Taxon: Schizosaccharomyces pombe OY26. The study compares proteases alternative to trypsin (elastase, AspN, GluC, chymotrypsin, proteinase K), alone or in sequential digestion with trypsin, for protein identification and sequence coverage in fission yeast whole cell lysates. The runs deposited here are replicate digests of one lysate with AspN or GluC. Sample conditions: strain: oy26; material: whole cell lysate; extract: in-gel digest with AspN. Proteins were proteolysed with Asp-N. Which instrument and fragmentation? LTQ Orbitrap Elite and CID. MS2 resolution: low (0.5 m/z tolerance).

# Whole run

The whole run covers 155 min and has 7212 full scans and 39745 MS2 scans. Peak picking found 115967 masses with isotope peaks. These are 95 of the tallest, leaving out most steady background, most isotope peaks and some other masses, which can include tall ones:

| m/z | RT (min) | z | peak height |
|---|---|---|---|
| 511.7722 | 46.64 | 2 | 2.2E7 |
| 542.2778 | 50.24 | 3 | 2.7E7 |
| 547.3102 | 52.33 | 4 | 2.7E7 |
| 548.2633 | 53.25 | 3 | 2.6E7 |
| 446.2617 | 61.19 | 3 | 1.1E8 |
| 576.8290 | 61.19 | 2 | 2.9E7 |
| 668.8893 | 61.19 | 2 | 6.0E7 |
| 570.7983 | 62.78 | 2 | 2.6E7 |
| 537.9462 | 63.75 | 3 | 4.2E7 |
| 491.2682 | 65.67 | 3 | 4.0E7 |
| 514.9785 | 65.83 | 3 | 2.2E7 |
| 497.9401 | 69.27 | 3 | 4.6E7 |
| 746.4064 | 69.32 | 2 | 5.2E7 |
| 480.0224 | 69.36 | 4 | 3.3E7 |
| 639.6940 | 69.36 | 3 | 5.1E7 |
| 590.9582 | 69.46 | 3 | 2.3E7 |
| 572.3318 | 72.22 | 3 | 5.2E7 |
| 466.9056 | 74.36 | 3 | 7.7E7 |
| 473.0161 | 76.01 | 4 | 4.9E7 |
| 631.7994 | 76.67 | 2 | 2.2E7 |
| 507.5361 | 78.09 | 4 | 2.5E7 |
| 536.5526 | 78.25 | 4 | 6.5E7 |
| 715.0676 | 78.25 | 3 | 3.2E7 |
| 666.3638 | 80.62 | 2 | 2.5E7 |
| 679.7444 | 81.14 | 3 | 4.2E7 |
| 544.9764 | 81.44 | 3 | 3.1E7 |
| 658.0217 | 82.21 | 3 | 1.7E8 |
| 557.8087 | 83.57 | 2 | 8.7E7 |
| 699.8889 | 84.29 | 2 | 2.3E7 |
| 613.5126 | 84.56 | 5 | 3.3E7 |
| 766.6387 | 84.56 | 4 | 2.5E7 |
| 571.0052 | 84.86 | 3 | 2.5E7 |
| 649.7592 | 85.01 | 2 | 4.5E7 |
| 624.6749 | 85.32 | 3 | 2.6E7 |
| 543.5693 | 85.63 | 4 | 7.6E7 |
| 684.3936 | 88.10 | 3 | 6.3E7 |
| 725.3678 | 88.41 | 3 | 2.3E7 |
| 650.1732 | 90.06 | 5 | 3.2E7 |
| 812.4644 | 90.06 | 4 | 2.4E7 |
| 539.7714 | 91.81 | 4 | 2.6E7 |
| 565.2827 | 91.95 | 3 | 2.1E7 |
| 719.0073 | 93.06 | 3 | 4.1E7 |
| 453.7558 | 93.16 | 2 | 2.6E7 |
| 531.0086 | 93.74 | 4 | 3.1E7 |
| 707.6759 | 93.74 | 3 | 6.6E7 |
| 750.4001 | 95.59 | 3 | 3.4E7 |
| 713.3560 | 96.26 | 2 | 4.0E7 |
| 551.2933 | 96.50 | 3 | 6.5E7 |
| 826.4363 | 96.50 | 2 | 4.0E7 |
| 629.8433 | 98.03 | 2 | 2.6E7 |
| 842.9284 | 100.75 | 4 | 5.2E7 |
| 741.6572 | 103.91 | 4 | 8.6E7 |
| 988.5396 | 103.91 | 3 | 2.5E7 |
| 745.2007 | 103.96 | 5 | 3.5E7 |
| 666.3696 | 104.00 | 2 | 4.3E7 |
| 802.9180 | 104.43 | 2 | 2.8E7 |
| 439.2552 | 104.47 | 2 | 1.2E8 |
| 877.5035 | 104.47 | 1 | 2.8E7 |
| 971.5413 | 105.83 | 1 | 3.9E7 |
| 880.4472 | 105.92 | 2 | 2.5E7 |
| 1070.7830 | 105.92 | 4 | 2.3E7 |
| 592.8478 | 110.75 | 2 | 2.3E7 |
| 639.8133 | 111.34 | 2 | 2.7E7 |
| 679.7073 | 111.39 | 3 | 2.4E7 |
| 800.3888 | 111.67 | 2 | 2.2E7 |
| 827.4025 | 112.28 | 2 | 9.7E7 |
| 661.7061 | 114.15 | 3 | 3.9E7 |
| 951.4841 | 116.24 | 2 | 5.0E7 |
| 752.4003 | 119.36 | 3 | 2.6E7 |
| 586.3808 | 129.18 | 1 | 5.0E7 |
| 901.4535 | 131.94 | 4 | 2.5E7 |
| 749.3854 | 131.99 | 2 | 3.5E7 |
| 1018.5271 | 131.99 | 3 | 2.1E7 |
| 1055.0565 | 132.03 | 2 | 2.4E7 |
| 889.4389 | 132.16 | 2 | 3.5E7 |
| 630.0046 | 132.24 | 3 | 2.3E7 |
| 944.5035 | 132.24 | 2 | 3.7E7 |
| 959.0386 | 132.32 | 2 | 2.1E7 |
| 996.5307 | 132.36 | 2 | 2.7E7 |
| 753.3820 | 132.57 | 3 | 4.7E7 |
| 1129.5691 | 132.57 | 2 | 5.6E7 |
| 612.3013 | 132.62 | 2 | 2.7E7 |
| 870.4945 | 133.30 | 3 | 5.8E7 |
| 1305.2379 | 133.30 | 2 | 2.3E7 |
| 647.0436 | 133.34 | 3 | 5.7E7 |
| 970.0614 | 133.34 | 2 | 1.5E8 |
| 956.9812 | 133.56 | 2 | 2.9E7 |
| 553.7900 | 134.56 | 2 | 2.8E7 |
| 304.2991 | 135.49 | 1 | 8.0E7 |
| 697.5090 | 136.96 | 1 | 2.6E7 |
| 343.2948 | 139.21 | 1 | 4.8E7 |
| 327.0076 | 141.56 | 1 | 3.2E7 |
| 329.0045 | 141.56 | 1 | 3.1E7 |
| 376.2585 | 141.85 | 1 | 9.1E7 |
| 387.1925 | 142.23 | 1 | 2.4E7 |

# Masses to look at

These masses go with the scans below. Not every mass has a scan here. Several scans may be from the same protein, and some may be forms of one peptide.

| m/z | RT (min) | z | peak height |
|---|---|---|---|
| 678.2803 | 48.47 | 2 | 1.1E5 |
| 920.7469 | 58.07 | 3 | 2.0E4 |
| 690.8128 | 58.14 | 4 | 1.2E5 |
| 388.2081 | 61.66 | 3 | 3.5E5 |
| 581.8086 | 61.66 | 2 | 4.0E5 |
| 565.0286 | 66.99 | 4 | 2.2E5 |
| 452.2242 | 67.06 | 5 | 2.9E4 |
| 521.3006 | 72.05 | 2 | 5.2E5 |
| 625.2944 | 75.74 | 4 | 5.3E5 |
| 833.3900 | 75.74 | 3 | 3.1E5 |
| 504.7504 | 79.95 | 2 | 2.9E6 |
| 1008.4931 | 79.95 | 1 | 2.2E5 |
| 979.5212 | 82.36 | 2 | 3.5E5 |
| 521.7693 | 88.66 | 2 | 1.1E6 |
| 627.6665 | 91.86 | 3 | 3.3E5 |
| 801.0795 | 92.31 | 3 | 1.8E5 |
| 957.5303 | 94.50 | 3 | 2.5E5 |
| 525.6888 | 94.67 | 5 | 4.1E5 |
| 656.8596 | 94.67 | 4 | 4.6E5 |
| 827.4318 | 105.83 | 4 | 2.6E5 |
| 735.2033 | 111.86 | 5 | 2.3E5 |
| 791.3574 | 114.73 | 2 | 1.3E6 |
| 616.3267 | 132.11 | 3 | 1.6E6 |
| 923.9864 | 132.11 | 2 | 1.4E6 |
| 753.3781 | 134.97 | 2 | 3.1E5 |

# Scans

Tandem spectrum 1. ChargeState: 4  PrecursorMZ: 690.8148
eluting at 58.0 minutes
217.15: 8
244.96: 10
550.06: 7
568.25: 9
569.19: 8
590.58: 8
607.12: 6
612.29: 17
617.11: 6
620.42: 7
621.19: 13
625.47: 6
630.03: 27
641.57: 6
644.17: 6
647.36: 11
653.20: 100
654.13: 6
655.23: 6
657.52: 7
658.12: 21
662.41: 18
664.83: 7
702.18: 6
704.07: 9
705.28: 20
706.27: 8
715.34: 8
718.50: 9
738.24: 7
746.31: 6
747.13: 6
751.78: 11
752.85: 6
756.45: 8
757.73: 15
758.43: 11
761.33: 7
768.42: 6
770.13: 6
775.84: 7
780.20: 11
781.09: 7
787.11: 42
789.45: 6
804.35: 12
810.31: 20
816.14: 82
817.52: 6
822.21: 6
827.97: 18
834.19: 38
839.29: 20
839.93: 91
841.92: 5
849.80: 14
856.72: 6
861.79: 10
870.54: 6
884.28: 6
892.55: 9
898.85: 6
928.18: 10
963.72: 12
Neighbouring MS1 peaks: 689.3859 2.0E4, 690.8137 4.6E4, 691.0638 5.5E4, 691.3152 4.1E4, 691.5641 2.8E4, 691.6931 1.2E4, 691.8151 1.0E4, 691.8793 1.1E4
Best match: DEASSYGKRFVINSQNC[Carbamidomethyl]VHC[Carbamidomethyl]KTC[Carbamidomethyl]
Confidence: 0.99
Other possibilities: none close
Annotated peaks:
217.15: 8 = a2
244.96: 10 = b2
550.06: 7 = unassigned
568.25: 9 = y4
569.19: 8 = unassigned
590.58: 8 = unassigned
607.12: 6 = unassigned
612.29: 17 = unassigned
617.11: 6 = unassigned
620.42: 7 = unassigned
621.19: 13 = b11^2+
625.47: 6 = unassigned
630.03: 27 = unassigned
641.57: 6 = unassigned
644.17: 6 = unassigned
647.36: 11 = unassigned
653.20: 100 = b6
654.13: 6 = b6 iso1
655.23: 6 = unassigned
657.52: 7 = unassigned
658.12: 21 = unassigned
662.41: 18 = unassigned
664.83: 7 = unassigned
702.18: 6 = unassigned
704.07: 9 = unassigned
705.28: 20 = y5
706.27: 8 = y5 iso1
715.34: 8 = unassigned
718.50: 9 = unassigned
738.24: 7 = unassigned
746.31: 6 = unassigned
747.13: 6 = unassigned
751.78: 11 = unassigned
752.85: 6 = unassigned
756.45: 8 = unassigned
757.73: 15 = y18^3+
758.43: 11 = unassigned
761.33: 7 = unassigned
768.42: 6 = unassigned
770.13: 6 = unassigned
775.84: 7 = unassigned
780.20: 11 = unassigned
781.09: 7 = unassigned
787.11: 42 = y19^3+
789.45: 6 = unassigned
804.35: 12 = y6
810.31: 20 = y13^2+ or a8
816.14: 82 = y20^3+
817.52: 6 = unassigned
822.21: 6 = unassigned
827.97: 18 = b21^3+
834.19: 38 = unassigned
839.29: 20 = unassigned
839.93: 91 = unassigned
841.92: 5 = b15^2+
849.80: 14 = unassigned
856.72: 6 = unassigned
861.79: 10 = unassigned
870.54: 6 = unassigned
884.28: 6 = unassigned
892.55: 9 = unassigned
898.85: 6 = b16^2+
928.18: 10 = unassigned
963.72: 12 = unassigned

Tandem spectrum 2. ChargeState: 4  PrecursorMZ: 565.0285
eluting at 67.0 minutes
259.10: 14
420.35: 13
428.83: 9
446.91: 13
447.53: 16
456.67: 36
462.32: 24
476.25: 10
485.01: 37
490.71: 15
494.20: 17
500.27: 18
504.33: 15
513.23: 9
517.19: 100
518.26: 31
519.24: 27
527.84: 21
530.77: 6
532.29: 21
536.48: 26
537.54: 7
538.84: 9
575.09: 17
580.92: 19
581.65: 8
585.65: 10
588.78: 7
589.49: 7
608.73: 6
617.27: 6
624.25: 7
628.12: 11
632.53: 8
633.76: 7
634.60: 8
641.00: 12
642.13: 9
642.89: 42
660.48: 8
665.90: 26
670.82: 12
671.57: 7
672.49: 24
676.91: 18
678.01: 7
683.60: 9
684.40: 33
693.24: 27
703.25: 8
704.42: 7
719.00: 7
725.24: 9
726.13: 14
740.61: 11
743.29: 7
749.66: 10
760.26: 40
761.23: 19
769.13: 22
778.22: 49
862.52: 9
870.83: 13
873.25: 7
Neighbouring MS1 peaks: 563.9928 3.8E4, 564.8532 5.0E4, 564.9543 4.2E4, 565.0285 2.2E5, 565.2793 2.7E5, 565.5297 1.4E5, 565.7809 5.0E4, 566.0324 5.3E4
Best match: DENFRKGEVAHTLGWPMRN
Confidence: 0.99
Other possibilities: none close
Annotated peaks:
259.10: 14 = unassigned
420.35: 13 = y3
428.83: 9 = unassigned
446.91: 13 = unassigned
447.53: 16 = unassigned
456.67: 36 = unassigned
462.32: 24 = unassigned
476.25: 10 = unassigned
485.01: 37 = unassigned
490.71: 15 = unassigned
494.20: 17 = unassigned
500.27: 18 = y4-NH3 or b13^3+
504.33: 15 = unassigned
513.23: 9 = unassigned
517.19: 100 = y4
518.26: 31 = y4 iso1
519.24: 27 = unassigned
527.84: 21 = unassigned
530.77: 6 = unassigned
532.29: 21 = unassigned
536.48: 26 = unassigned
537.54: 7 = unassigned
538.84: 9 = unassigned
575.09: 17 = unassigned
580.92: 19 = unassigned
581.65: 8 = unassigned
585.65: 10 = unassigned
588.78: 7 = unassigned
589.49: 7 = unassigned
608.73: 6 = unassigned
617.27: 6 = unassigned
624.25: 7 = unassigned
628.12: 11 = unassigned
632.53: 8 = unassigned
633.76: 7 = unassigned
634.60: 8 = unassigned
641.00: 12 = unassigned
642.13: 9 = unassigned
642.89: 42 = unassigned
660.48: 8 = unassigned
665.90: 26 = unassigned
670.82: 12 = unassigned
671.57: 7 = unassigned
672.49: 24 = unassigned
676.91: 18 = unassigned
678.01: 7 = unassigned
683.60: 9 = unassigned
684.40: 33 = unassigned
693.24: 27 = unassigned
703.25: 8 = y5
704.42: 7 = unassigned
719.00: 7 = unassigned
725.24: 9 = unassigned
726.13: 14 = unassigned
740.61: 11 = unassigned
743.29: 7 = y6-NH3
749.66: 10 = b13^2+
760.26: 40 = y6
761.23: 19 = y6 iso1
769.13: 22 = unassigned
778.22: 49 = b14^2+
862.52: 9 = unassigned
870.83: 13 = b15^2+
873.25: 7 = y7

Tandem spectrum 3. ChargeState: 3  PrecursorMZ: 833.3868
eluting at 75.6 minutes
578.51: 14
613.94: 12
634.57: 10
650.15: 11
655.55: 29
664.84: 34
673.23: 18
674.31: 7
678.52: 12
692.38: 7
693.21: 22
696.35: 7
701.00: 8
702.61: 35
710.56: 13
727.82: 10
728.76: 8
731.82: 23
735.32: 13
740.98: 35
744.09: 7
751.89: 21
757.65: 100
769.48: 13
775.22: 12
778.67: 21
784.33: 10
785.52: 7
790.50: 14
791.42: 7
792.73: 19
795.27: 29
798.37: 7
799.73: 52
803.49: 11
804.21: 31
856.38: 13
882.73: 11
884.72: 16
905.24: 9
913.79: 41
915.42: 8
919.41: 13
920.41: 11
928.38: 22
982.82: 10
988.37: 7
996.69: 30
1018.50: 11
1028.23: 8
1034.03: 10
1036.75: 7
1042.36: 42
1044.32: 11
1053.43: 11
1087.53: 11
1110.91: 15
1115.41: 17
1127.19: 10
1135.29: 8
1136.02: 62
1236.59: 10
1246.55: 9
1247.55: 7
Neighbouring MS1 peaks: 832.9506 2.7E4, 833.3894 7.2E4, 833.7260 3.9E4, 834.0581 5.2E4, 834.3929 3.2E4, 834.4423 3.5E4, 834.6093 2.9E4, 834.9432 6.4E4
Best match: DIPTSVSRSATMHAENQPC[Carbamidomethyl]HLF
Confidence: 0.99
Other possibilities: none close
Annotated peaks:
578.51: 14 = unassigned
613.94: 12 = unassigned
634.57: 10 = unassigned
650.15: 11 = unassigned
655.55: 29 = unassigned
664.84: 34 = unassigned
673.23: 18 = y5
674.31: 7 = y5 iso1
678.52: 12 = unassigned
692.38: 7 = unassigned
693.21: 22 = unassigned
696.35: 7 = unassigned
701.00: 8 = unassigned
702.61: 35 = unassigned
710.56: 13 = unassigned
727.82: 10 = b14^2+
728.76: 8 = unassigned
731.82: 23 = unassigned
735.32: 13 = unassigned
740.98: 35 = b20^3+
744.09: 7 = unassigned
751.89: 21 = unassigned
757.65: 100 = y20^3+
769.48: 13 = unassigned
775.22: 12 = unassigned
778.67: 21 = y13^2+ or b21^3+
784.33: 10 = unassigned
785.52: 7 = unassigned
790.50: 14 = unassigned
791.42: 7 = unassigned
792.73: 19 = unassigned
795.27: 29 = y21^3+
798.37: 7 = unassigned
799.73: 52 = unassigned
803.49: 11 = unassigned
804.21: 31 = unassigned
856.38: 13 = b8
882.73: 11 = unassigned
884.72: 16 = unassigned
905.24: 9 = unassigned
913.79: 41 = b17^2+
915.42: 8 = y7
919.41: 13 = unassigned
920.41: 11 = unassigned
928.38: 22 = unassigned
982.82: 10 = unassigned
988.37: 7 = unassigned
996.69: 30 = unassigned
1018.50: 11 = unassigned
1028.23: 8 = unassigned
1034.03: 10 = unassigned
1036.75: 7 = y18^2+
1042.36: 42 = b19^2+
1044.32: 11 = y8
1053.43: 11 = unassigned
1087.53: 11 = unassigned
1110.91: 15 = unassigned
1115.41: 17 = y9 or b11
1127.19: 10 = unassigned
1135.29: 8 = unassigned
1136.02: 62 = y20^2+
1236.59: 10 = unassigned
1246.55: 9 = b12
1247.55: 7 = b12 iso1

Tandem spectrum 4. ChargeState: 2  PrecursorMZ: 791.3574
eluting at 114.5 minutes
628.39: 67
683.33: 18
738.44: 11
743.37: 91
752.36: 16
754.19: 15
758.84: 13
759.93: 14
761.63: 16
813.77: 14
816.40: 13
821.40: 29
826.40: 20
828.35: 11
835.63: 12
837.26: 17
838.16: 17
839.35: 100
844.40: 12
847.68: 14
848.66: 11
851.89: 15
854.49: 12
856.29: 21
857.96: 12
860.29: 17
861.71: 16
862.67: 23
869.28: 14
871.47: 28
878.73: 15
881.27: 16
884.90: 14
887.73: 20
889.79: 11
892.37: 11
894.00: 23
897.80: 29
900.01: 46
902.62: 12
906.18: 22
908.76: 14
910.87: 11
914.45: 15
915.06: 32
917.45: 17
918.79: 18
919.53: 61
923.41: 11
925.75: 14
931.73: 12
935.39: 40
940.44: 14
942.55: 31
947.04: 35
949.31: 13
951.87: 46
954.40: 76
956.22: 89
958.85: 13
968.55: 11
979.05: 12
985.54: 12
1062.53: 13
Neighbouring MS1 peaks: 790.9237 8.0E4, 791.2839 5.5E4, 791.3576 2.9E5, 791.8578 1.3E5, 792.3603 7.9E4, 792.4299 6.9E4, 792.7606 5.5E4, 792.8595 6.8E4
Best match: DAGEFYGVDPPTSNL
Confidence: 0.90
Other possibilities: none close
Annotated peaks:
628.39: 67 = y6
683.33: 18 = b6
738.44: 11 = unassigned
743.37: 91 = y7
752.36: 16 = unassigned
754.19: 15 = unassigned
758.84: 13 = unassigned
759.93: 14 = unassigned
761.63: 16 = unassigned
813.77: 14 = unassigned
816.40: 13 = unassigned
821.40: 29 = b8-H2O
826.40: 20 = unassigned
828.35: 11 = unassigned
835.63: 12 = unassigned
837.26: 17 = unassigned
838.16: 17 = unassigned
839.35: 100 = b8
844.40: 12 = unassigned
847.68: 14 = unassigned
848.66: 11 = unassigned
851.89: 15 = unassigned
854.49: 12 = unassigned
856.29: 21 = unassigned
857.96: 12 = unassigned
860.29: 17 = unassigned
861.71: 16 = unassigned
862.67: 23 = unassigned
869.28: 14 = unassigned
871.47: 28 = unassigned
878.73: 15 = unassigned
881.27: 16 = unassigned
884.90: 14 = unassigned
887.73: 20 = unassigned
889.79: 11 = unassigned
892.37: 11 = unassigned
894.00: 23 = unassigned
897.80: 29 = unassigned
900.01: 46 = unassigned
902.62: 12 = unassigned
906.18: 22 = unassigned
908.76: 14 = unassigned
910.87: 11 = unassigned
914.45: 15 = unassigned
915.06: 32 = unassigned
917.45: 17 = unassigned
918.79: 18 = unassigned
919.53: 61 = unassigned
923.41: 11 = unassigned
925.75: 14 = unassigned
931.73: 12 = unassigned
935.39: 40 = unassigned
940.44: 14 = unassigned
942.55: 31 = unassigned
947.04: 35 = unassigned
949.31: 13 = unassigned
951.87: 46 = unassigned
954.40: 76 = b9
956.22: 89 = unassigned
958.85: 13 = unassigned
968.55: 11 = unassigned
979.05: 12 = unassigned
985.54: 12 = unassigned
1062.53: 13 = y10

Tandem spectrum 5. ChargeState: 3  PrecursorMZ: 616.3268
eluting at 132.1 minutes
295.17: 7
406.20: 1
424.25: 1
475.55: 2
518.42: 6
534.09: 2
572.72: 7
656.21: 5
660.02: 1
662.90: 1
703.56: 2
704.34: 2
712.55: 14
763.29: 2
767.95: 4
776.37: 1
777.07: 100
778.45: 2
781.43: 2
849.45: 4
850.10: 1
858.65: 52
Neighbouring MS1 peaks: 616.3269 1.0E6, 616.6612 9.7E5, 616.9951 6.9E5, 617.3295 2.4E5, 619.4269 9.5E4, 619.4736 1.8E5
Best match: DLKEFAKSFPFLEYL
Confidence: 0.90
Other possibilities: none close
Annotated peaks:
295.17: 7 = y2
406.20: 1 = unassigned
424.25: 1 = unassigned
475.55: 2 = unassigned
518.42: 6 = b13^3+
534.09: 2 = b9^2+
572.72: 7 = unassigned
656.21: 5 = b11^2+
660.02: 1 = unassigned
662.90: 1 = unassigned
703.56: 2 = unassigned
704.34: 2 = unassigned
712.55: 14 = b12^2+
763.29: 2 = unassigned
767.95: 4 = b13-H2O^2+
776.37: 1 = unassigned
777.07: 100 = b13^2+
778.45: 2 = unassigned
781.43: 2 = unassigned
849.45: 4 = b14-H2O^2+
850.10: 1 = unassigned
858.65: 52 = b14^2+

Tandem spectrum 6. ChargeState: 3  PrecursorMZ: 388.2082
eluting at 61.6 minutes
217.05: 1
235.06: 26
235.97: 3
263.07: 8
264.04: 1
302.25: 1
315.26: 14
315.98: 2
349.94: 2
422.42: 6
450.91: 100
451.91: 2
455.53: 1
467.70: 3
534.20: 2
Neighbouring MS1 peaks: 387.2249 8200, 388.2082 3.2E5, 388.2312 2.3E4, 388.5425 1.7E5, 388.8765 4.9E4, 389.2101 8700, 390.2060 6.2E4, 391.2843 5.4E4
Best match: DFGVDSKGLPK
Confidence: 0.90
Other possibilities: none close
Annotated peaks:
217.05: 1 = unassigned
235.06: 26 = a2
235.97: 3 = unassigned
263.07: 8 = b2
264.04: 1 = unassigned
302.25: 1 = unassigned
315.26: 14 = y6^2+
315.98: 2 = unassigned
349.94: 2 = y10^3+
422.42: 6 = y8^2+
450.91: 100 = y9^2+
451.91: 2 = unassigned
455.53: 1 = unassigned
467.70: 3 = unassigned
534.20: 2 = b5

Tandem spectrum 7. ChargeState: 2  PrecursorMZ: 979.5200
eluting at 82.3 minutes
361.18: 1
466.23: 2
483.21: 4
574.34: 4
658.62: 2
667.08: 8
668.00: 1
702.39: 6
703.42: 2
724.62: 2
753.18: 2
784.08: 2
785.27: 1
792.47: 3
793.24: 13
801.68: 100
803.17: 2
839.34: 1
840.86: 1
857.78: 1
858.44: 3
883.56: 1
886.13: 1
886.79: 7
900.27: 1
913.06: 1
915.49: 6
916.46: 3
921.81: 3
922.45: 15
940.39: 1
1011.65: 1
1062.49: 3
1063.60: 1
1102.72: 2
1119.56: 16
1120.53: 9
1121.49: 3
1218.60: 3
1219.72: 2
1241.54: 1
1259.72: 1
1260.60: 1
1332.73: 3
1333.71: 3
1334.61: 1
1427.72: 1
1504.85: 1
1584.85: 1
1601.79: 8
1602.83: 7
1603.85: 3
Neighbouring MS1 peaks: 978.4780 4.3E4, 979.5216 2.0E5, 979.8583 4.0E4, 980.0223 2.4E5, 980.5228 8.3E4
Best match: none found

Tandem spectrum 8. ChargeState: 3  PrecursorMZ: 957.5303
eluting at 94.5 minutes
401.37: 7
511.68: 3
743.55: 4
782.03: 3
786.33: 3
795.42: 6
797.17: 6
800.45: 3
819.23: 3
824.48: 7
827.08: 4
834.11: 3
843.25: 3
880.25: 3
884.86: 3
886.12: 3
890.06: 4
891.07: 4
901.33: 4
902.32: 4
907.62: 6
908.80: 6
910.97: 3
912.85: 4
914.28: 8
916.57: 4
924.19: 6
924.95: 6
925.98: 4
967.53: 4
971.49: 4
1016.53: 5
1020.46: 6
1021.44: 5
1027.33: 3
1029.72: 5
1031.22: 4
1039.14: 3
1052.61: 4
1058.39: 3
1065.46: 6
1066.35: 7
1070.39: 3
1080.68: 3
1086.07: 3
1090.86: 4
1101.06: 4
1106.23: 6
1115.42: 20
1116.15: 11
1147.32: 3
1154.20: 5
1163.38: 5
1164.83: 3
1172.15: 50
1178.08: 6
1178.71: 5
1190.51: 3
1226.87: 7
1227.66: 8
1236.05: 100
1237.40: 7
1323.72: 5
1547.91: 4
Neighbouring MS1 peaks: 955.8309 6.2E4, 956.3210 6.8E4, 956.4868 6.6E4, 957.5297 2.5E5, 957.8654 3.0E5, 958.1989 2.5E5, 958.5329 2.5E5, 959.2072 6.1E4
Best match: DIRVVVLEKAAEPGNHSVSGAVIQPTAL
Confidence: 0.90
Other possibilities: none close
Annotated peaks:
401.37: 7 = y4
511.68: 3 = unassigned
743.55: 4 = unassigned
782.03: 3 = unassigned
786.33: 3 = unassigned
795.42: 6 = unassigned
797.17: 6 = unassigned
800.45: 3 = unassigned
819.23: 3 = unassigned
824.48: 7 = unassigned
827.08: 4 = unassigned
834.11: 3 = unassigned
843.25: 3 = unassigned
880.25: 3 = unassigned
884.86: 3 = unassigned
886.12: 3 = unassigned
890.06: 4 = unassigned
891.07: 4 = unassigned
901.33: 4 = unassigned
902.32: 4 = unassigned
907.62: 6 = unassigned
908.80: 6 = unassigned
910.97: 3 = unassigned
912.85: 4 = unassigned
914.28: 8 = unassigned
916.57: 4 = unassigned
924.19: 6 = unassigned
924.95: 6 = unassigned
925.98: 4 = unassigned
967.53: 4 = unassigned
971.49: 4 = unassigned
1016.53: 5 = unassigned
1020.46: 6 = unassigned
1021.44: 5 = unassigned
1027.33: 3 = unassigned
1029.72: 5 = unassigned
1031.22: 4 = unassigned
1039.14: 3 = unassigned
1052.61: 4 = b9
1058.39: 3 = unassigned
1065.46: 6 = unassigned
1066.35: 7 = unassigned
1070.39: 3 = unassigned
1080.68: 3 = unassigned
1086.07: 3 = unassigned
1090.86: 4 = unassigned
1101.06: 4 = unassigned
1106.23: 6 = unassigned
1115.42: 20 = b22^2+
1116.15: 11 = unassigned
1147.32: 3 = unassigned
1154.20: 5 = unassigned
1163.38: 5 = unassigned
1164.83: 3 = unassigned
1172.15: 50 = unassigned
1178.08: 6 = unassigned
1178.71: 5 = unassigned
1190.51: 3 = unassigned
1226.87: 7 = unassigned
1227.66: 8 = unassigned
1236.05: 100 = b24^2+
1237.40: 7 = unassigned
1323.72: 5 = b12
1547.91: 4 = y16

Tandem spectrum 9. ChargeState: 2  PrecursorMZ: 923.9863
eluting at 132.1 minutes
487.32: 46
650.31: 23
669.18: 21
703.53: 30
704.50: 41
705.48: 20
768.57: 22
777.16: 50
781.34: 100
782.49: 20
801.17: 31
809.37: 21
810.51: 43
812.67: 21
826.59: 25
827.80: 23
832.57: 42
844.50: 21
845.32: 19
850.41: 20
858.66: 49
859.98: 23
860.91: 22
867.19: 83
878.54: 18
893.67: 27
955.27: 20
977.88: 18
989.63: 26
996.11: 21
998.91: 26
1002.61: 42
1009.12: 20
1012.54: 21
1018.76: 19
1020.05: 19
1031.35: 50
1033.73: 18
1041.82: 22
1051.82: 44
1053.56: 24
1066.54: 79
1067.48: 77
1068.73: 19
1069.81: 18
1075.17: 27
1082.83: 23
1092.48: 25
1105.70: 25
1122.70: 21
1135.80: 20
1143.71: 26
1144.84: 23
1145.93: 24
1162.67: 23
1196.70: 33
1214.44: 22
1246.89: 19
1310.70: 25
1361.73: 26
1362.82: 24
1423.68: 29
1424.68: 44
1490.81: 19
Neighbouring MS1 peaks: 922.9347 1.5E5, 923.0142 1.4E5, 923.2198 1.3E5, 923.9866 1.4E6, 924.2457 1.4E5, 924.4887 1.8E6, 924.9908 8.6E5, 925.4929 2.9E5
Best match: DLKEFAKSFPFLEYL
Confidence: 0.99
Other possibilities: none close
Annotated peaks:
487.32: 46 = unassigned
650.31: 23 = unassigned
669.18: 21 = unassigned
703.53: 30 = unassigned
704.50: 41 = b6
705.48: 20 = b6 iso1
768.57: 22 = unassigned
777.16: 50 = b13^2+
781.34: 100 = y6
782.49: 20 = y6 iso1
801.17: 31 = unassigned
809.37: 21 = unassigned
810.51: 43 = unassigned
812.67: 21 = unassigned
826.59: 25 = unassigned
827.80: 23 = unassigned
832.57: 42 = b7
844.50: 21 = unassigned
845.32: 19 = unassigned
850.41: 20 = unassigned
858.66: 49 = b14^2+
859.98: 23 = unassigned
860.91: 22 = unassigned
867.19: 83 = unassigned
878.54: 18 = unassigned
893.67: 27 = unassigned
955.27: 20 = unassigned
977.88: 18 = unassigned
989.63: 26 = unassigned
996.11: 21 = unassigned
998.91: 26 = unassigned
1002.61: 42 = unassigned
1009.12: 20 = unassigned
1012.54: 21 = unassigned
1018.76: 19 = unassigned
1020.05: 19 = unassigned
1031.35: 50 = unassigned
1033.73: 18 = unassigned
1041.82: 22 = unassigned
1051.82: 44 = unassigned
1053.56: 24 = unassigned
1066.54: 79 = b9
1067.48: 77 = unassigned
1068.73: 19 = unassigned
1069.81: 18 = unassigned
1075.17: 27 = unassigned
1082.83: 23 = unassigned
1092.48: 25 = unassigned
1105.70: 25 = unassigned
1122.70: 21 = unassigned
1135.80: 20 = unassigned
1143.71: 26 = y9
1144.84: 23 = y9 iso1
1145.93: 24 = unassigned
1162.67: 23 = unassigned
1196.70: 33 = unassigned
1214.44: 22 = y10
1246.89: 19 = unassigned
1310.70: 25 = b11
1361.73: 26 = y11
1362.82: 24 = y11 iso1
1423.68: 29 = b12
1424.68: 44 = unassigned
1490.81: 19 = y12

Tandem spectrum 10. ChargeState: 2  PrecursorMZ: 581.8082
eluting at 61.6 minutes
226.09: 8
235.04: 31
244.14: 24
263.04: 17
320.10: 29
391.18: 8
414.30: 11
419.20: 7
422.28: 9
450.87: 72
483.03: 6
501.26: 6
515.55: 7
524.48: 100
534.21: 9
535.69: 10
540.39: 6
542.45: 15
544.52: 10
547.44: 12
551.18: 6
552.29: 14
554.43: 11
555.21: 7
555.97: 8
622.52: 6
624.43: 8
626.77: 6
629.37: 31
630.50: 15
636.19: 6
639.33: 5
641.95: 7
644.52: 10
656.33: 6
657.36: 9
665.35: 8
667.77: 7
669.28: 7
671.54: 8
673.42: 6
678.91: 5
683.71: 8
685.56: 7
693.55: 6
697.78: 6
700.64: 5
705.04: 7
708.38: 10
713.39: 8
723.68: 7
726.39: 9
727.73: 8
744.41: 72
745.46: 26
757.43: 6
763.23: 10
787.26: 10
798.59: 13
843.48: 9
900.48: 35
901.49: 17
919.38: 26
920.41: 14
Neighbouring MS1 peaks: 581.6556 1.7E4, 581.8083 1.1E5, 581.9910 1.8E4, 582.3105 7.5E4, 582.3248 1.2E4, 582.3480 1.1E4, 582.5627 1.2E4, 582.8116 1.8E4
Same neutral mass as scan 6, at another charge and at about the same time. The peaks in common include scan 6's b2, b5, y8^2+ and y9^2+.
Best match: DFGVDSKGLPK
Confidence: 0.99
Other possibilities: none close
Annotated peaks:
226.09: 8 = y2-H2O
235.04: 31 = a2
244.14: 24 = y2
263.04: 17 = b2
320.10: 29 = b3
391.18: 8 = a4
414.30: 11 = y4
419.20: 7 = b4
422.28: 9 = y8^2+
450.87: 72 = y9^2+
483.03: 6 = unassigned
501.26: 6 = unassigned
515.55: 7 = unassigned
524.48: 100 = y10^2+
534.21: 9 = b5
535.69: 10 = unassigned
540.39: 6 = unassigned
542.45: 15 = y5
544.52: 10 = unassigned
547.44: 12 = unassigned
551.18: 6 = unassigned
552.29: 14 = unassigned
554.43: 11 = unassigned
555.21: 7 = unassigned
555.97: 8 = unassigned
622.52: 6 = unassigned
624.43: 8 = unassigned
626.77: 6 = unassigned
629.37: 31 = y6
630.50: 15 = y6 iso1
636.19: 6 = unassigned
639.33: 5 = unassigned
641.95: 7 = unassigned
644.52: 10 = unassigned
656.33: 6 = unassigned
657.36: 9 = unassigned
665.35: 8 = unassigned
667.77: 7 = unassigned
669.28: 7 = unassigned
671.54: 8 = unassigned
673.42: 6 = unassigned
678.91: 5 = unassigned
683.71: 8 = unassigned
685.56: 7 = unassigned
693.55: 6 = unassigned
697.78: 6 = unassigned
700.64: 5 = unassigned
705.04: 7 = unassigned
708.38: 10 = unassigned
713.39: 8 = unassigned
723.68: 7 = unassigned
726.39: 9 = y7-H2O
727.73: 8 = unassigned
744.41: 72 = y7
745.46: 26 = y7 iso1
757.43: 6 = unassigned
763.23: 10 = unassigned
787.26: 10 = unassigned
798.59: 13 = unassigned
843.48: 9 = y8
900.48: 35 = y9
901.49: 17 = y9 iso1
919.38: 26 = b9
920.41: 14 = b9 iso1

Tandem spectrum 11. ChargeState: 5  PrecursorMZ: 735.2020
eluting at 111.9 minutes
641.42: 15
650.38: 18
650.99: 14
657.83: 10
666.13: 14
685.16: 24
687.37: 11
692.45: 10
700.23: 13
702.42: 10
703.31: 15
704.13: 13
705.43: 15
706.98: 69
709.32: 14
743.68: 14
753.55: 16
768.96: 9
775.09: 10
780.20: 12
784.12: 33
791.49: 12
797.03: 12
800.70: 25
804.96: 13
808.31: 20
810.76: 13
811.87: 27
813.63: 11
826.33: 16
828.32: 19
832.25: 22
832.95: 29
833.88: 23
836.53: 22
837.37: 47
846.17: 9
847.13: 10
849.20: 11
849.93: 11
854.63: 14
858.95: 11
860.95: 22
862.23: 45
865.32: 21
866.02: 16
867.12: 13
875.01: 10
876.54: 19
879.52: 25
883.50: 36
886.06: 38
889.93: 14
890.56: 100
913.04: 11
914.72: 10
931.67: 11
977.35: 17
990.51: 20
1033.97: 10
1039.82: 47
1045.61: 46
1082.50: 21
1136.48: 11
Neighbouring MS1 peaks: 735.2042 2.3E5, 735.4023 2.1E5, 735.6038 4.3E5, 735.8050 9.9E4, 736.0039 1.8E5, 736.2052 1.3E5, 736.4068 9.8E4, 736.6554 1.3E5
Best match: DLLARYFEKYPENANKVFLSVKGGLDFKTLVP
Confidence: 0.80
Other possibilities: none close
Annotated peaks:
641.42: 15 = unassigned
650.38: 18 = unassigned
650.99: 14 = unassigned
657.83: 10 = unassigned
666.13: 14 = unassigned
685.16: 24 = unassigned
687.37: 11 = unassigned
692.45: 10 = unassigned
700.23: 13 = unassigned
702.42: 10 = unassigned
703.31: 15 = unassigned
704.13: 13 = unassigned
705.43: 15 = unassigned
706.98: 69 = unassigned
709.32: 14 = unassigned
743.68: 14 = unassigned
753.55: 16 = unassigned
768.96: 9 = unassigned
775.09: 10 = unassigned
780.20: 12 = unassigned
784.12: 33 = unassigned
791.49: 12 = unassigned
797.03: 12 = unassigned
800.70: 25 = unassigned
804.96: 13 = unassigned
808.31: 20 = unassigned
810.76: 13 = unassigned
811.87: 27 = unassigned
813.63: 11 = unassigned
826.33: 16 = unassigned
828.32: 19 = unassigned
832.25: 22 = unassigned
832.95: 29 = unassigned
833.88: 23 = unassigned
836.53: 22 = unassigned
837.37: 47 = unassigned
846.17: 9 = unassigned
847.13: 10 = unassigned
849.20: 11 = unassigned
849.93: 11 = unassigned
854.63: 14 = unassigned
858.95: 11 = unassigned
860.95: 22 = unassigned
862.23: 45 = unassigned
865.32: 21 = unassigned
866.02: 16 = unassigned
867.12: 13 = unassigned
875.01: 10 = unassigned
876.54: 19 = unassigned
879.52: 25 = b7
883.50: 36 = unassigned
886.06: 38 = unassigned
889.93: 14 = unassigned
890.56: 100 = unassigned
913.04: 11 = unassigned
914.72: 10 = unassigned
931.67: 11 = unassigned
977.35: 17 = unassigned
990.51: 20 = b8-H2O or b26^3+
1033.97: 10 = unassigned
1039.82: 47 = unassigned
1045.61: 46 = unassigned
1082.50: 21 = unassigned
1136.48: 11 = b9

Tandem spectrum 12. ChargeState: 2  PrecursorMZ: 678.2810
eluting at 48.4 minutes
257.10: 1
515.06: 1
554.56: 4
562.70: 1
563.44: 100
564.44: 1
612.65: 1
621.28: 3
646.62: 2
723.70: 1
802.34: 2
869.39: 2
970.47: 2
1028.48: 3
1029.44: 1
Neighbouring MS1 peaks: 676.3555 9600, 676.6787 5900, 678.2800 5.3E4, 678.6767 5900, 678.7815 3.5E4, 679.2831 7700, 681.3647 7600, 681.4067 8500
Best match: DDPPENC[Carbamidomethyl]TAVTH
Confidence: 0.90
Other possibilities: none close
Annotated peaks:
257.10: 1 = y2
515.06: 1 = unassigned
554.56: 4 = unassigned
562.70: 1 = unassigned
563.44: 100 = y10^2+
564.44: 1 = unassigned
612.65: 1 = unassigned
621.28: 3 = unassigned
646.62: 2 = unassigned
723.70: 1 = unassigned
802.34: 2 = unassigned
869.39: 2 = unassigned
970.47: 2 = unassigned
1028.48: 3 = y9
1029.44: 1 = y9 iso1

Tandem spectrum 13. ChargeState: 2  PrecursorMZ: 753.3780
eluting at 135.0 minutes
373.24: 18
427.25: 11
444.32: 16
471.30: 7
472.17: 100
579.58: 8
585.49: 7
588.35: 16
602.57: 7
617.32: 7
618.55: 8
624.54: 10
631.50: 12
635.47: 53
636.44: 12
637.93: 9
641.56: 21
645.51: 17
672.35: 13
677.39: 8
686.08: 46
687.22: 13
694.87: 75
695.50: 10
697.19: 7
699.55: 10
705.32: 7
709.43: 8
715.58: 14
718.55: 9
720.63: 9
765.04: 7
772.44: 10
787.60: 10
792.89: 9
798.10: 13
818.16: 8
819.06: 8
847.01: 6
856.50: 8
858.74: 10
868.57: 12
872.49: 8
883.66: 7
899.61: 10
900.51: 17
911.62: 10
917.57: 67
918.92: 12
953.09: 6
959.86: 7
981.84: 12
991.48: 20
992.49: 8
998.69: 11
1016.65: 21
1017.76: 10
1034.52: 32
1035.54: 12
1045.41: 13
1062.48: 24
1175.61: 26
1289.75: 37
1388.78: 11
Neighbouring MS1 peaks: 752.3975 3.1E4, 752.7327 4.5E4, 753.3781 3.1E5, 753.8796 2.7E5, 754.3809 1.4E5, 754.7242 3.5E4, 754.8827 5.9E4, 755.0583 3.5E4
Best match: [Acetyl]-SENVYLNEALNVV
Confidence: 0.99
Other possibilities: none close
Annotated peaks:
373.24: 18 = b3
427.25: 11 = y4-NH3
444.32: 16 = y4
471.30: 7 = unassigned
472.17: 100 = b4
579.58: 8 = unassigned
585.49: 7 = unassigned
588.35: 16 = unassigned
602.57: 7 = unassigned
617.32: 7 = b5-H2O
618.55: 8 = unassigned
624.54: 10 = unassigned
631.50: 12 = unassigned
635.47: 53 = b5
636.44: 12 = b5 iso1
637.93: 9 = unassigned
641.56: 21 = unassigned
645.51: 17 = unassigned
672.35: 13 = unassigned
677.39: 8 = unassigned
686.08: 46 = unassigned
687.22: 13 = unassigned
694.87: 75 = unassigned
695.50: 10 = unassigned
697.19: 7 = unassigned
699.55: 10 = unassigned
705.32: 7 = unassigned
709.43: 8 = unassigned
715.58: 14 = unassigned
718.55: 9 = unassigned
720.63: 9 = unassigned
765.04: 7 = unassigned
772.44: 10 = unassigned
787.60: 10 = unassigned
792.89: 9 = unassigned
798.10: 13 = unassigned
818.16: 8 = unassigned
819.06: 8 = unassigned
847.01: 6 = unassigned
856.50: 8 = unassigned
858.74: 10 = unassigned
868.57: 12 = unassigned
872.49: 8 = unassigned
883.66: 7 = unassigned
899.61: 10 = unassigned
900.51: 17 = unassigned
911.62: 10 = unassigned
917.57: 67 = unassigned
918.92: 12 = unassigned
953.09: 6 = unassigned
959.86: 7 = unassigned
981.84: 12 = unassigned
991.48: 20 = b8
992.49: 8 = b8 iso1
998.69: 11 = unassigned
1016.65: 21 = y9-H2O
1017.76: 10 = y9-H2O iso1
1034.52: 32 = y9
1035.54: 12 = y9 iso1
1045.41: 13 = b9-NH3
1062.48: 24 = b9
1175.61: 26 = b10
1289.75: 37 = b11
1388.78: 11 = b12

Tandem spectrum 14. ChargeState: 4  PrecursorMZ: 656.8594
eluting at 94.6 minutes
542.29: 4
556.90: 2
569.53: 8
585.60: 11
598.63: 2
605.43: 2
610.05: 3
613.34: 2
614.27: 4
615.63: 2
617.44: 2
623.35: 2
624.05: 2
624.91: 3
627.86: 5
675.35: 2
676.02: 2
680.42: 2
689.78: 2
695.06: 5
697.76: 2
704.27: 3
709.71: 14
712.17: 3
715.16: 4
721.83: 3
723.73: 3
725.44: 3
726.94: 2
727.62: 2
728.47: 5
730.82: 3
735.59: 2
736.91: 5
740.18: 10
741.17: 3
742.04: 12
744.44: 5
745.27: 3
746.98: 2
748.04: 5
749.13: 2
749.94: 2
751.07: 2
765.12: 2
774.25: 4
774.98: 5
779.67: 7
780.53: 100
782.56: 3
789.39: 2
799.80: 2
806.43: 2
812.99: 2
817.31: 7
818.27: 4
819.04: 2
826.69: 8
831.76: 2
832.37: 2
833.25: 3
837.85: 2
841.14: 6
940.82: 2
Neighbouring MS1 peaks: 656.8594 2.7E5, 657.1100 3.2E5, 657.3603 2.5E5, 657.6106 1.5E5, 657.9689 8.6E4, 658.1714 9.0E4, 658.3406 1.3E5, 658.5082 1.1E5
Best match: DGNPDFVSKSVENVIAHLRGTKKL
Confidence: 0.99
Other possibilities: none close
Annotated peaks:
542.29: 4 = unassigned
556.90: 2 = unassigned
569.53: 8 = unassigned
585.60: 11 = unassigned
598.63: 2 = unassigned
605.43: 2 = unassigned
610.05: 3 = unassigned
613.34: 2 = unassigned
614.27: 4 = unassigned
615.63: 2 = unassigned
617.44: 2 = unassigned
623.35: 2 = unassigned
624.05: 2 = unassigned
624.91: 3 = unassigned
627.86: 5 = unassigned
675.35: 2 = unassigned
676.02: 2 = unassigned
680.42: 2 = unassigned
689.78: 2 = unassigned
695.06: 5 = unassigned
697.76: 2 = unassigned
704.27: 3 = unassigned
709.71: 14 = y19^3+
712.17: 3 = unassigned
715.16: 4 = unassigned
721.83: 3 = unassigned
723.73: 3 = unassigned
725.44: 3 = unassigned
726.94: 2 = unassigned
727.62: 2 = unassigned
728.47: 5 = unassigned
730.82: 3 = unassigned
735.59: 2 = unassigned
736.91: 5 = unassigned
740.18: 10 = y13^2+
741.17: 3 = unassigned
742.04: 12 = unassigned
744.44: 5 = unassigned
745.27: 3 = unassigned
746.98: 2 = unassigned
748.04: 5 = unassigned
749.13: 2 = unassigned
749.94: 2 = unassigned
751.07: 2 = unassigned
765.12: 2 = unassigned
774.25: 4 = unassigned
774.98: 5 = unassigned
779.67: 7 = unassigned
780.53: 100 = y21^3+ or y14-H2O^2+
782.56: 3 = unassigned
789.39: 2 = unassigned
799.80: 2 = unassigned
806.43: 2 = unassigned
812.99: 2 = unassigned
817.31: 7 = unassigned
818.27: 4 = unassigned
819.04: 2 = unassigned
826.69: 8 = unassigned
831.76: 2 = unassigned
832.37: 2 = b8
833.25: 3 = unassigned
837.85: 2 = unassigned
841.14: 6 = unassigned
940.82: 2 = unassigned

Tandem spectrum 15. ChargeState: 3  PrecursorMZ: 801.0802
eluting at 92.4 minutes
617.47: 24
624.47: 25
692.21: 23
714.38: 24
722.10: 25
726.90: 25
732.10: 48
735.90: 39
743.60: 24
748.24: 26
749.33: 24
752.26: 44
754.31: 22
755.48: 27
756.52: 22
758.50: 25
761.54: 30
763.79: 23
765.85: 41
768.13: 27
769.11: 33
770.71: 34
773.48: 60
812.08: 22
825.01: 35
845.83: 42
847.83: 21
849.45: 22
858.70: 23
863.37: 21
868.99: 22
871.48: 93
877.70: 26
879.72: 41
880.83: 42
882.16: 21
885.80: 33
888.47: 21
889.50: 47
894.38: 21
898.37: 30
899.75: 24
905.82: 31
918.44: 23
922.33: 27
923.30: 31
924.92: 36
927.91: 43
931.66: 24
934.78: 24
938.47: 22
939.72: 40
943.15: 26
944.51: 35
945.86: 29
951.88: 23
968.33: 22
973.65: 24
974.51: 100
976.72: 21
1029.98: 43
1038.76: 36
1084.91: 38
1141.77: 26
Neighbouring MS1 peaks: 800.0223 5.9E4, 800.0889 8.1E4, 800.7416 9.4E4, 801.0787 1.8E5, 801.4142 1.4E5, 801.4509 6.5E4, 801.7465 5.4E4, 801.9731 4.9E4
Best match: DPLQGIQWKTPQGGDGPKYTLT isolated at M+1
Confidence: 0.60
Other possibilities: DPLQGIQ[Deamidated]WKTPQGGDGPKYTLT - 0.20; DPLQGIQWKTPQ[Deamidated]GGDGPKYTLT - 0.20
Deamidation and a 13C precursor both add about 1 Da.
Annotated peaks, taking the likeliest candidate:
617.47: 24 = y12^2+
624.47: 25 = unassigned
692.21: 23 = unassigned
714.38: 24 = unassigned
722.10: 25 = unassigned
726.90: 25 = unassigned
732.10: 48 = y14^2+
735.90: 39 = unassigned
743.60: 24 = unassigned
748.24: 26 = unassigned
749.33: 24 = unassigned
752.26: 44 = b7
754.31: 22 = unassigned
755.48: 27 = unassigned
756.52: 22 = unassigned
758.50: 25 = unassigned
761.54: 30 = unassigned
763.79: 23 = unassigned
765.85: 41 = unassigned
768.13: 27 = unassigned
769.11: 33 = unassigned
770.71: 34 = unassigned
773.48: 60 = unassigned
812.08: 22 = unassigned
825.01: 35 = y15^2+
845.83: 42 = unassigned
847.83: 21 = unassigned
849.45: 22 = unassigned
858.70: 23 = unassigned
863.37: 21 = unassigned
868.99: 22 = unassigned
871.48: 93 = unassigned
877.70: 26 = unassigned
879.72: 41 = unassigned
880.83: 42 = unassigned
882.16: 21 = unassigned
885.80: 33 = unassigned
888.47: 21 = b17^2+
889.50: 47 = unassigned
894.38: 21 = y8
898.37: 30 = unassigned
899.75: 24 = unassigned
905.82: 31 = unassigned
918.44: 23 = unassigned
922.33: 27 = unassigned
923.30: 31 = unassigned
924.92: 36 = unassigned
927.91: 43 = unassigned
931.66: 24 = unassigned
934.78: 24 = unassigned
938.47: 22 = b8
939.72: 40 = unassigned
943.15: 26 = unassigned
944.51: 35 = unassigned
945.86: 29 = unassigned
951.88: 23 = unassigned
968.33: 22 = unassigned
973.65: 24 = unassigned
974.51: 100 = unassigned
976.72: 21 = unassigned
1029.98: 43 = unassigned
1038.76: 36 = unassigned
1084.91: 38 = b20^2+
1141.77: 26 = unassigned

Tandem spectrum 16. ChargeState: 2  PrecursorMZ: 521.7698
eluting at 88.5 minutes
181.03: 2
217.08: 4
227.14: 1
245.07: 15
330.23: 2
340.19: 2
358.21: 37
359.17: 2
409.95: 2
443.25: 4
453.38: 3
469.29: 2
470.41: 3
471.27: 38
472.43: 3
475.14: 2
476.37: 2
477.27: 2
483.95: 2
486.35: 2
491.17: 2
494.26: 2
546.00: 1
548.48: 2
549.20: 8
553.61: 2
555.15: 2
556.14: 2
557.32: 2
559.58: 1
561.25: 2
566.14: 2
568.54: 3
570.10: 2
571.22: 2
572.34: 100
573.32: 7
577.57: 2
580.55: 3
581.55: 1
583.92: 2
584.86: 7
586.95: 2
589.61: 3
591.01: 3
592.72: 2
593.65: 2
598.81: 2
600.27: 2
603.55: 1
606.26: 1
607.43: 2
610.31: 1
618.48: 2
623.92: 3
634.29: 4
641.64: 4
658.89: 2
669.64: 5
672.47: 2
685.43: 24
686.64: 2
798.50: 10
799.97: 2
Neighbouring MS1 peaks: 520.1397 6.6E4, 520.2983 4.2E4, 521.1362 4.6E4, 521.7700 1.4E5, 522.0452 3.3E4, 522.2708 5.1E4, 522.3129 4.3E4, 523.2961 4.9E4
Best match: DELLPNWR
Confidence: 0.99
Other possibilities: none close
Annotated peaks:
181.03: 2 = unassigned
217.08: 4 = a2
227.14: 1 = unassigned
245.07: 15 = b2
330.23: 2 = a3
340.19: 2 = b3-H2O
358.21: 37 = b3
359.17: 2 = b3 iso1
409.95: 2 = unassigned
443.25: 4 = a4
453.38: 3 = b4-H2O
469.29: 2 = unassigned
470.41: 3 = unassigned
471.27: 38 = b4
472.43: 3 = b4 iso1
475.14: 2 = unassigned
476.37: 2 = unassigned
477.27: 2 = unassigned
483.95: 2 = unassigned
486.35: 2 = unassigned
491.17: 2 = unassigned
494.26: 2 = unassigned
546.00: 1 = unassigned
548.48: 2 = unassigned
549.20: 8 = unassigned
553.61: 2 = unassigned
555.15: 2 = unassigned
556.14: 2 = unassigned
557.32: 2 = unassigned
559.58: 1 = unassigned
561.25: 2 = unassigned
566.14: 2 = unassigned
568.54: 3 = unassigned
570.10: 2 = unassigned
571.22: 2 = unassigned
572.34: 100 = y4
573.32: 7 = y4 iso1
577.57: 2 = unassigned
580.55: 3 = unassigned
581.55: 1 = unassigned
583.92: 2 = unassigned
584.86: 7 = unassigned
586.95: 2 = unassigned
589.61: 3 = unassigned
591.01: 3 = unassigned
592.72: 2 = unassigned
593.65: 2 = unassigned
598.81: 2 = unassigned
600.27: 2 = unassigned
603.55: 1 = unassigned
606.26: 1 = unassigned
607.43: 2 = unassigned
610.31: 1 = unassigned
618.48: 2 = unassigned
623.92: 3 = unassigned
634.29: 4 = unassigned
641.64: 4 = unassigned
658.89: 2 = unassigned
669.64: 5 = unassigned
672.47: 2 = unassigned
685.43: 24 = y5
686.64: 2 = unassigned
798.50: 10 = y6
799.97: 2 = unassigned

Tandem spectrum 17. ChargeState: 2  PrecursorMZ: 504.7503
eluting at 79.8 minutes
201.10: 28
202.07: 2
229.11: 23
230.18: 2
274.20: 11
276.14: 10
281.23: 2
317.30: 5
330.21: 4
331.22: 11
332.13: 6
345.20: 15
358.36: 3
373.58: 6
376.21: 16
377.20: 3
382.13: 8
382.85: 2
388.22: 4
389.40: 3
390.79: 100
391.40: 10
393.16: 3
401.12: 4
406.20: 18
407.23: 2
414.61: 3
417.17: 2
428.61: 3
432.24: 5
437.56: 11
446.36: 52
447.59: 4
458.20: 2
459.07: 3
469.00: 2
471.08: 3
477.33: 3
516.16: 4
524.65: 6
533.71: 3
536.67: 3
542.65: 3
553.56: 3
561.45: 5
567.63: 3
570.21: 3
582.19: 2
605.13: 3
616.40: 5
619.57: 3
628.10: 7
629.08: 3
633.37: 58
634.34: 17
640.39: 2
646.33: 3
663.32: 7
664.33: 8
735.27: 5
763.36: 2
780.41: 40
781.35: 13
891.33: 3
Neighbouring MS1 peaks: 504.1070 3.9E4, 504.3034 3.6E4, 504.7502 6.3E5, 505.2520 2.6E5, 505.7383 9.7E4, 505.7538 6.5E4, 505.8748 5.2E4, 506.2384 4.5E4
Best match: DLFQC[Carbamidomethyl]ARV
Confidence: 0.99
Other possibilities: none close
Annotated peaks:
201.10: 28 = a2
202.07: 2 = unassigned
229.11: 23 = b2
230.18: 2 = unassigned
274.20: 11 = y2
276.14: 10 = unassigned
281.23: 2 = unassigned
317.30: 5 = unassigned
330.21: 4 = unassigned
331.22: 11 = unassigned
332.13: 6 = unassigned
345.20: 15 = y3
358.36: 3 = unassigned
373.58: 6 = unassigned
376.21: 16 = b3
377.20: 3 = b3 iso1
382.13: 8 = unassigned
382.85: 2 = unassigned
388.22: 4 = unassigned
389.40: 3 = unassigned
390.79: 100 = y6^2+
391.40: 10 = unassigned
393.16: 3 = unassigned
401.12: 4 = unassigned
406.20: 18 = unassigned
407.23: 2 = unassigned
414.61: 3 = unassigned
417.17: 2 = unassigned
428.61: 3 = unassigned
432.24: 5 = unassigned
437.56: 11 = unassigned
446.36: 52 = b7^2+
447.59: 4 = unassigned
458.20: 2 = unassigned
459.07: 3 = unassigned
469.00: 2 = unassigned
471.08: 3 = unassigned
477.33: 3 = unassigned
516.16: 4 = unassigned
524.65: 6 = unassigned
533.71: 3 = unassigned
536.67: 3 = unassigned
542.65: 3 = unassigned
553.56: 3 = unassigned
561.45: 5 = unassigned
567.63: 3 = unassigned
570.21: 3 = unassigned
582.19: 2 = unassigned
605.13: 3 = unassigned
616.40: 5 = y5-NH3
619.57: 3 = unassigned
628.10: 7 = unassigned
629.08: 3 = unassigned
633.37: 58 = y5
634.34: 17 = y5 iso1
640.39: 2 = unassigned
646.33: 3 = b5-H2O
663.32: 7 = unassigned
664.33: 8 = b5
735.27: 5 = b6
763.36: 2 = y6-NH3
780.41: 40 = y6
781.35: 13 = y6 iso1
891.33: 3 = unassigned

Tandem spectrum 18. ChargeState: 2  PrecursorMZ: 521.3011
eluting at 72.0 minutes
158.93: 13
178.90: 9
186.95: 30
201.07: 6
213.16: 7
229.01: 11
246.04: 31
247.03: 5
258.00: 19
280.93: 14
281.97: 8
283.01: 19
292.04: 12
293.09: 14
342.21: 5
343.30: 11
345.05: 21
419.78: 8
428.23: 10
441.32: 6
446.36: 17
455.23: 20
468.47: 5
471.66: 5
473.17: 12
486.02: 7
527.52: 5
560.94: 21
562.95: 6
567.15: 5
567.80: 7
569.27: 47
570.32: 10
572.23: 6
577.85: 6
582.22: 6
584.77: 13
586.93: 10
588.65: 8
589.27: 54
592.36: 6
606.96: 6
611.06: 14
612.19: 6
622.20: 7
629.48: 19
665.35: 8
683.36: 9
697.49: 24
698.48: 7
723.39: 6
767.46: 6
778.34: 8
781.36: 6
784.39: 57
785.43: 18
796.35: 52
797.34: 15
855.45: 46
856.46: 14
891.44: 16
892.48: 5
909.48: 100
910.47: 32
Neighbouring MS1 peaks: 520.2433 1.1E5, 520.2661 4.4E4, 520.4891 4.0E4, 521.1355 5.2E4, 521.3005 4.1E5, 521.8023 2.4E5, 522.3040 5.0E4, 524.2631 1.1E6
Best match: DAASKPLLLN
Confidence: 0.99
Other possibilities: none close
Annotated peaks:
158.93: 13 = a2
178.90: 9 = unassigned
186.95: 30 = b2
201.07: 6 = unassigned
213.16: 7 = unassigned
229.01: 11 = y2-NH3
246.04: 31 = y2
247.03: 5 = unassigned
258.00: 19 = b3
280.93: 14 = unassigned
281.97: 8 = unassigned
283.01: 19 = unassigned
292.04: 12 = unassigned
293.09: 14 = unassigned
342.21: 5 = unassigned
343.30: 11 = unassigned
345.05: 21 = b4
419.78: 8 = unassigned
428.23: 10 = y8^2+
441.32: 6 = unassigned
446.36: 17 = unassigned
455.23: 20 = unassigned
468.47: 5 = unassigned
471.66: 5 = unassigned
473.17: 12 = b5
486.02: 7 = unassigned
527.52: 5 = unassigned
560.94: 21 = unassigned
562.95: 6 = unassigned
567.15: 5 = unassigned
567.80: 7 = unassigned
569.27: 47 = y5
570.32: 10 = y5 iso1
572.23: 6 = unassigned
577.85: 6 = unassigned
582.22: 6 = unassigned
584.77: 13 = unassigned
586.93: 10 = unassigned
588.65: 8 = unassigned
589.27: 54 = unassigned
592.36: 6 = unassigned
606.96: 6 = unassigned
611.06: 14 = unassigned
612.19: 6 = unassigned
622.20: 7 = unassigned
629.48: 19 = unassigned
665.35: 8 = b7-H2O
683.36: 9 = b7
697.49: 24 = y6
698.48: 7 = y6 iso1
723.39: 6 = unassigned
767.46: 6 = y7-NH3
778.34: 8 = b8-H2O
781.36: 6 = unassigned
784.39: 57 = y7
785.43: 18 = y7 iso1
796.35: 52 = b8
797.34: 15 = b8 iso1
855.45: 46 = y8
856.46: 14 = y8 iso1
891.44: 16 = b9-H2O
892.48: 5 = unassigned
909.48: 100 = b9
910.47: 32 = b9 iso1

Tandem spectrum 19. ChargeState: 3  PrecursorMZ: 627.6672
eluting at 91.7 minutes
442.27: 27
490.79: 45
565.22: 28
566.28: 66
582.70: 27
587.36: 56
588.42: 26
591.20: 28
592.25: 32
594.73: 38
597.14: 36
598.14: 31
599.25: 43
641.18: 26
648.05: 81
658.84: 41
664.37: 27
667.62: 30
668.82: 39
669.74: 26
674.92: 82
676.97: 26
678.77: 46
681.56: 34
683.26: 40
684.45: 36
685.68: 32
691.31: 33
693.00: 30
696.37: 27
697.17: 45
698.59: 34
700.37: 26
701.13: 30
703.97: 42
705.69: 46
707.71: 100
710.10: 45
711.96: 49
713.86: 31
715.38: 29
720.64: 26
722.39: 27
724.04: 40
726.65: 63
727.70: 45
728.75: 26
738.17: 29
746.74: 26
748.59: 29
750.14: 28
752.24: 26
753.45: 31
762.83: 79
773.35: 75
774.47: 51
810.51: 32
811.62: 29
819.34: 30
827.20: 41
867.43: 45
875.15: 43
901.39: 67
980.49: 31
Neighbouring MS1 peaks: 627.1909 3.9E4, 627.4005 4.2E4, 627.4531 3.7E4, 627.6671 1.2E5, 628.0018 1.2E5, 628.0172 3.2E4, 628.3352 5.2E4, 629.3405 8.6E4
Best match: DIKDPLQGIQWKTPQGG
Confidence: 0.99
Other possibilities: none close
Annotated peaks:
442.27: 27 = y8-H2O^2+ or y5-NH3
490.79: 45 = b9^2+
565.22: 28 = unassigned
566.28: 66 = unassigned
582.70: 27 = unassigned
587.36: 56 = y6
588.42: 26 = y6 iso1
591.20: 28 = unassigned
592.25: 32 = unassigned
594.73: 38 = unassigned
597.14: 36 = unassigned
598.14: 31 = unassigned
599.25: 43 = unassigned
641.18: 26 = unassigned
648.05: 81 = b11^2+
658.84: 41 = unassigned
664.37: 27 = b6-H2O
667.62: 30 = unassigned
668.82: 39 = unassigned
669.74: 26 = unassigned
674.92: 82 = unassigned
676.97: 26 = unassigned
678.77: 46 = unassigned
681.56: 34 = unassigned
683.26: 40 = unassigned
684.45: 36 = unassigned
685.68: 32 = unassigned
691.31: 33 = unassigned
693.00: 30 = unassigned
696.37: 27 = unassigned
697.17: 45 = unassigned
698.59: 34 = unassigned
700.37: 26 = unassigned
701.13: 30 = unassigned
703.97: 42 = unassigned
705.69: 46 = y13^2+
707.71: 100 = unassigned
710.10: 45 = unassigned
711.96: 49 = b12^2+
713.86: 31 = unassigned
715.38: 29 = unassigned
720.64: 26 = unassigned
722.39: 27 = unassigned
724.04: 40 = unassigned
726.65: 63 = unassigned
727.70: 45 = unassigned
728.75: 26 = unassigned
738.17: 29 = unassigned
746.74: 26 = unassigned
748.59: 29 = unassigned
750.14: 28 = unassigned
752.24: 26 = unassigned
753.45: 31 = unassigned
762.83: 79 = y14^2+ or b13^2+
773.35: 75 = y7
774.47: 51 = unassigned
810.51: 32 = b7
811.62: 29 = unassigned
819.34: 30 = unassigned
827.20: 41 = y15^2+
867.43: 45 = b8
875.15: 43 = b15^2+
901.39: 67 = y8
980.49: 31 = b9

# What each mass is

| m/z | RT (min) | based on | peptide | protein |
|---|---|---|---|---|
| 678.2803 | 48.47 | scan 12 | DDPPENC[Carbamidomethyl]TAVTH | SPAC20G8.04c |
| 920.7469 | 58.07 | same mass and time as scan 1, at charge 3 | DEASSYGKRFVINSQNC[Carbamidomethyl]VHC[Carbamidomethyl]KTC[Carbamidomethyl] | SPAC20G8.04c |
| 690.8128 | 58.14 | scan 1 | DEASSYGKRFVINSQNC[Carbamidomethyl]VHC[Carbamidomethyl]KTC[Carbamidomethyl] | SPAC20G8.04c |
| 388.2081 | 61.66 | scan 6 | DFGVDSKGLPK | SPAC20G8.04c |
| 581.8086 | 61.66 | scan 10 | DFGVDSKGLPK | SPAC20G8.04c |
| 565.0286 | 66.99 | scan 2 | DENFRKGEVAHTLGWPMRN | SPAC20G8.04c |
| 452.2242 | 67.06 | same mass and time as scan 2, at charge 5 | DENFRKGEVAHTLGWPMRN | SPAC20G8.04c |
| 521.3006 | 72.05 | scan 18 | DAASKPLLLN | SPAC20G8.04c |
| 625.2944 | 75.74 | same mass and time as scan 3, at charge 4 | DIPTSVSRSATMHAENQPC[Carbamidomethyl]HLF | SPAC20G8.04c |
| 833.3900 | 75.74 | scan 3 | DIPTSVSRSATMHAENQPC[Carbamidomethyl]HLF | SPAC20G8.04c |
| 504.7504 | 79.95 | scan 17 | DLFQC[Carbamidomethyl]ARV | plr1 (or a close relative) |
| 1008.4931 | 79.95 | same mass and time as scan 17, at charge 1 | DLFQC[Carbamidomethyl]ARV | plr1 (or a close relative) |
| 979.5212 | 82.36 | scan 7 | not assigned | - |
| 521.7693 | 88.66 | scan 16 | DELLPNWR | SPAC20G8.04c |
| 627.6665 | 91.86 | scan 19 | DIKDPLQGIQWKTPQGG | SPAC20G8.04c |
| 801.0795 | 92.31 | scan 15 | DPLQGIQWKTPQGGDGPKYTLT isolated at M+1 (uncertain) | SPAC20G8.04c |
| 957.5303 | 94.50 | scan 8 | DIRVVVLEKAAEPGNHSVSGAVIQPTAL | SPAC20G8.04c |
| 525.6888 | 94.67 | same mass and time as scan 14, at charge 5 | DGNPDFVSKSVENVIAHLRGTKKL | plr1 |
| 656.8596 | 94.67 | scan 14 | DGNPDFVSKSVENVIAHLRGTKKL | plr1 |
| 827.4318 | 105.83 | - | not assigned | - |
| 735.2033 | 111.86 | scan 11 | DLLARYFEKYPENANKVFLSVKGGLDFKTLVP (uncertain) | plr1, if the peptide is right |
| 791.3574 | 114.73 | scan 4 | DAGEFYGVDPPTSNL | plr1 |
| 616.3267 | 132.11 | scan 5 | DLKEFAKSFPFLEYL | plr1 |
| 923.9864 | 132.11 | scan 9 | DLKEFAKSFPFLEYL | plr1 |
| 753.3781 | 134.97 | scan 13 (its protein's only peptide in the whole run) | [Acetyl]-SENVYLNEALNVV | mug191 (rests on one peptide) |

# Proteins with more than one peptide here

- Scans 1, 2, 3, 6, 8, 10, 12, 15, 16, 18 and 19: 10 peptides of Probable electron transfer flavoprotein-ubiquinone oxidoreductase, mitochondrial (SPAC20G8.04c, P87111). These scans cover residues 119-166, 238-248, 303-321, 439-448, 532-553 and 585-632 of its 632 residues.
- Scans 4, 5, 9, 14 and 17: 4 peptides of Pyridoxal reductase (plr1, O14295). These scans cover residues 47-61, 94-125 and 219-233 of its 333 residues. 1 of the peptides could also come from a close relative. Scan 11 may belong here too.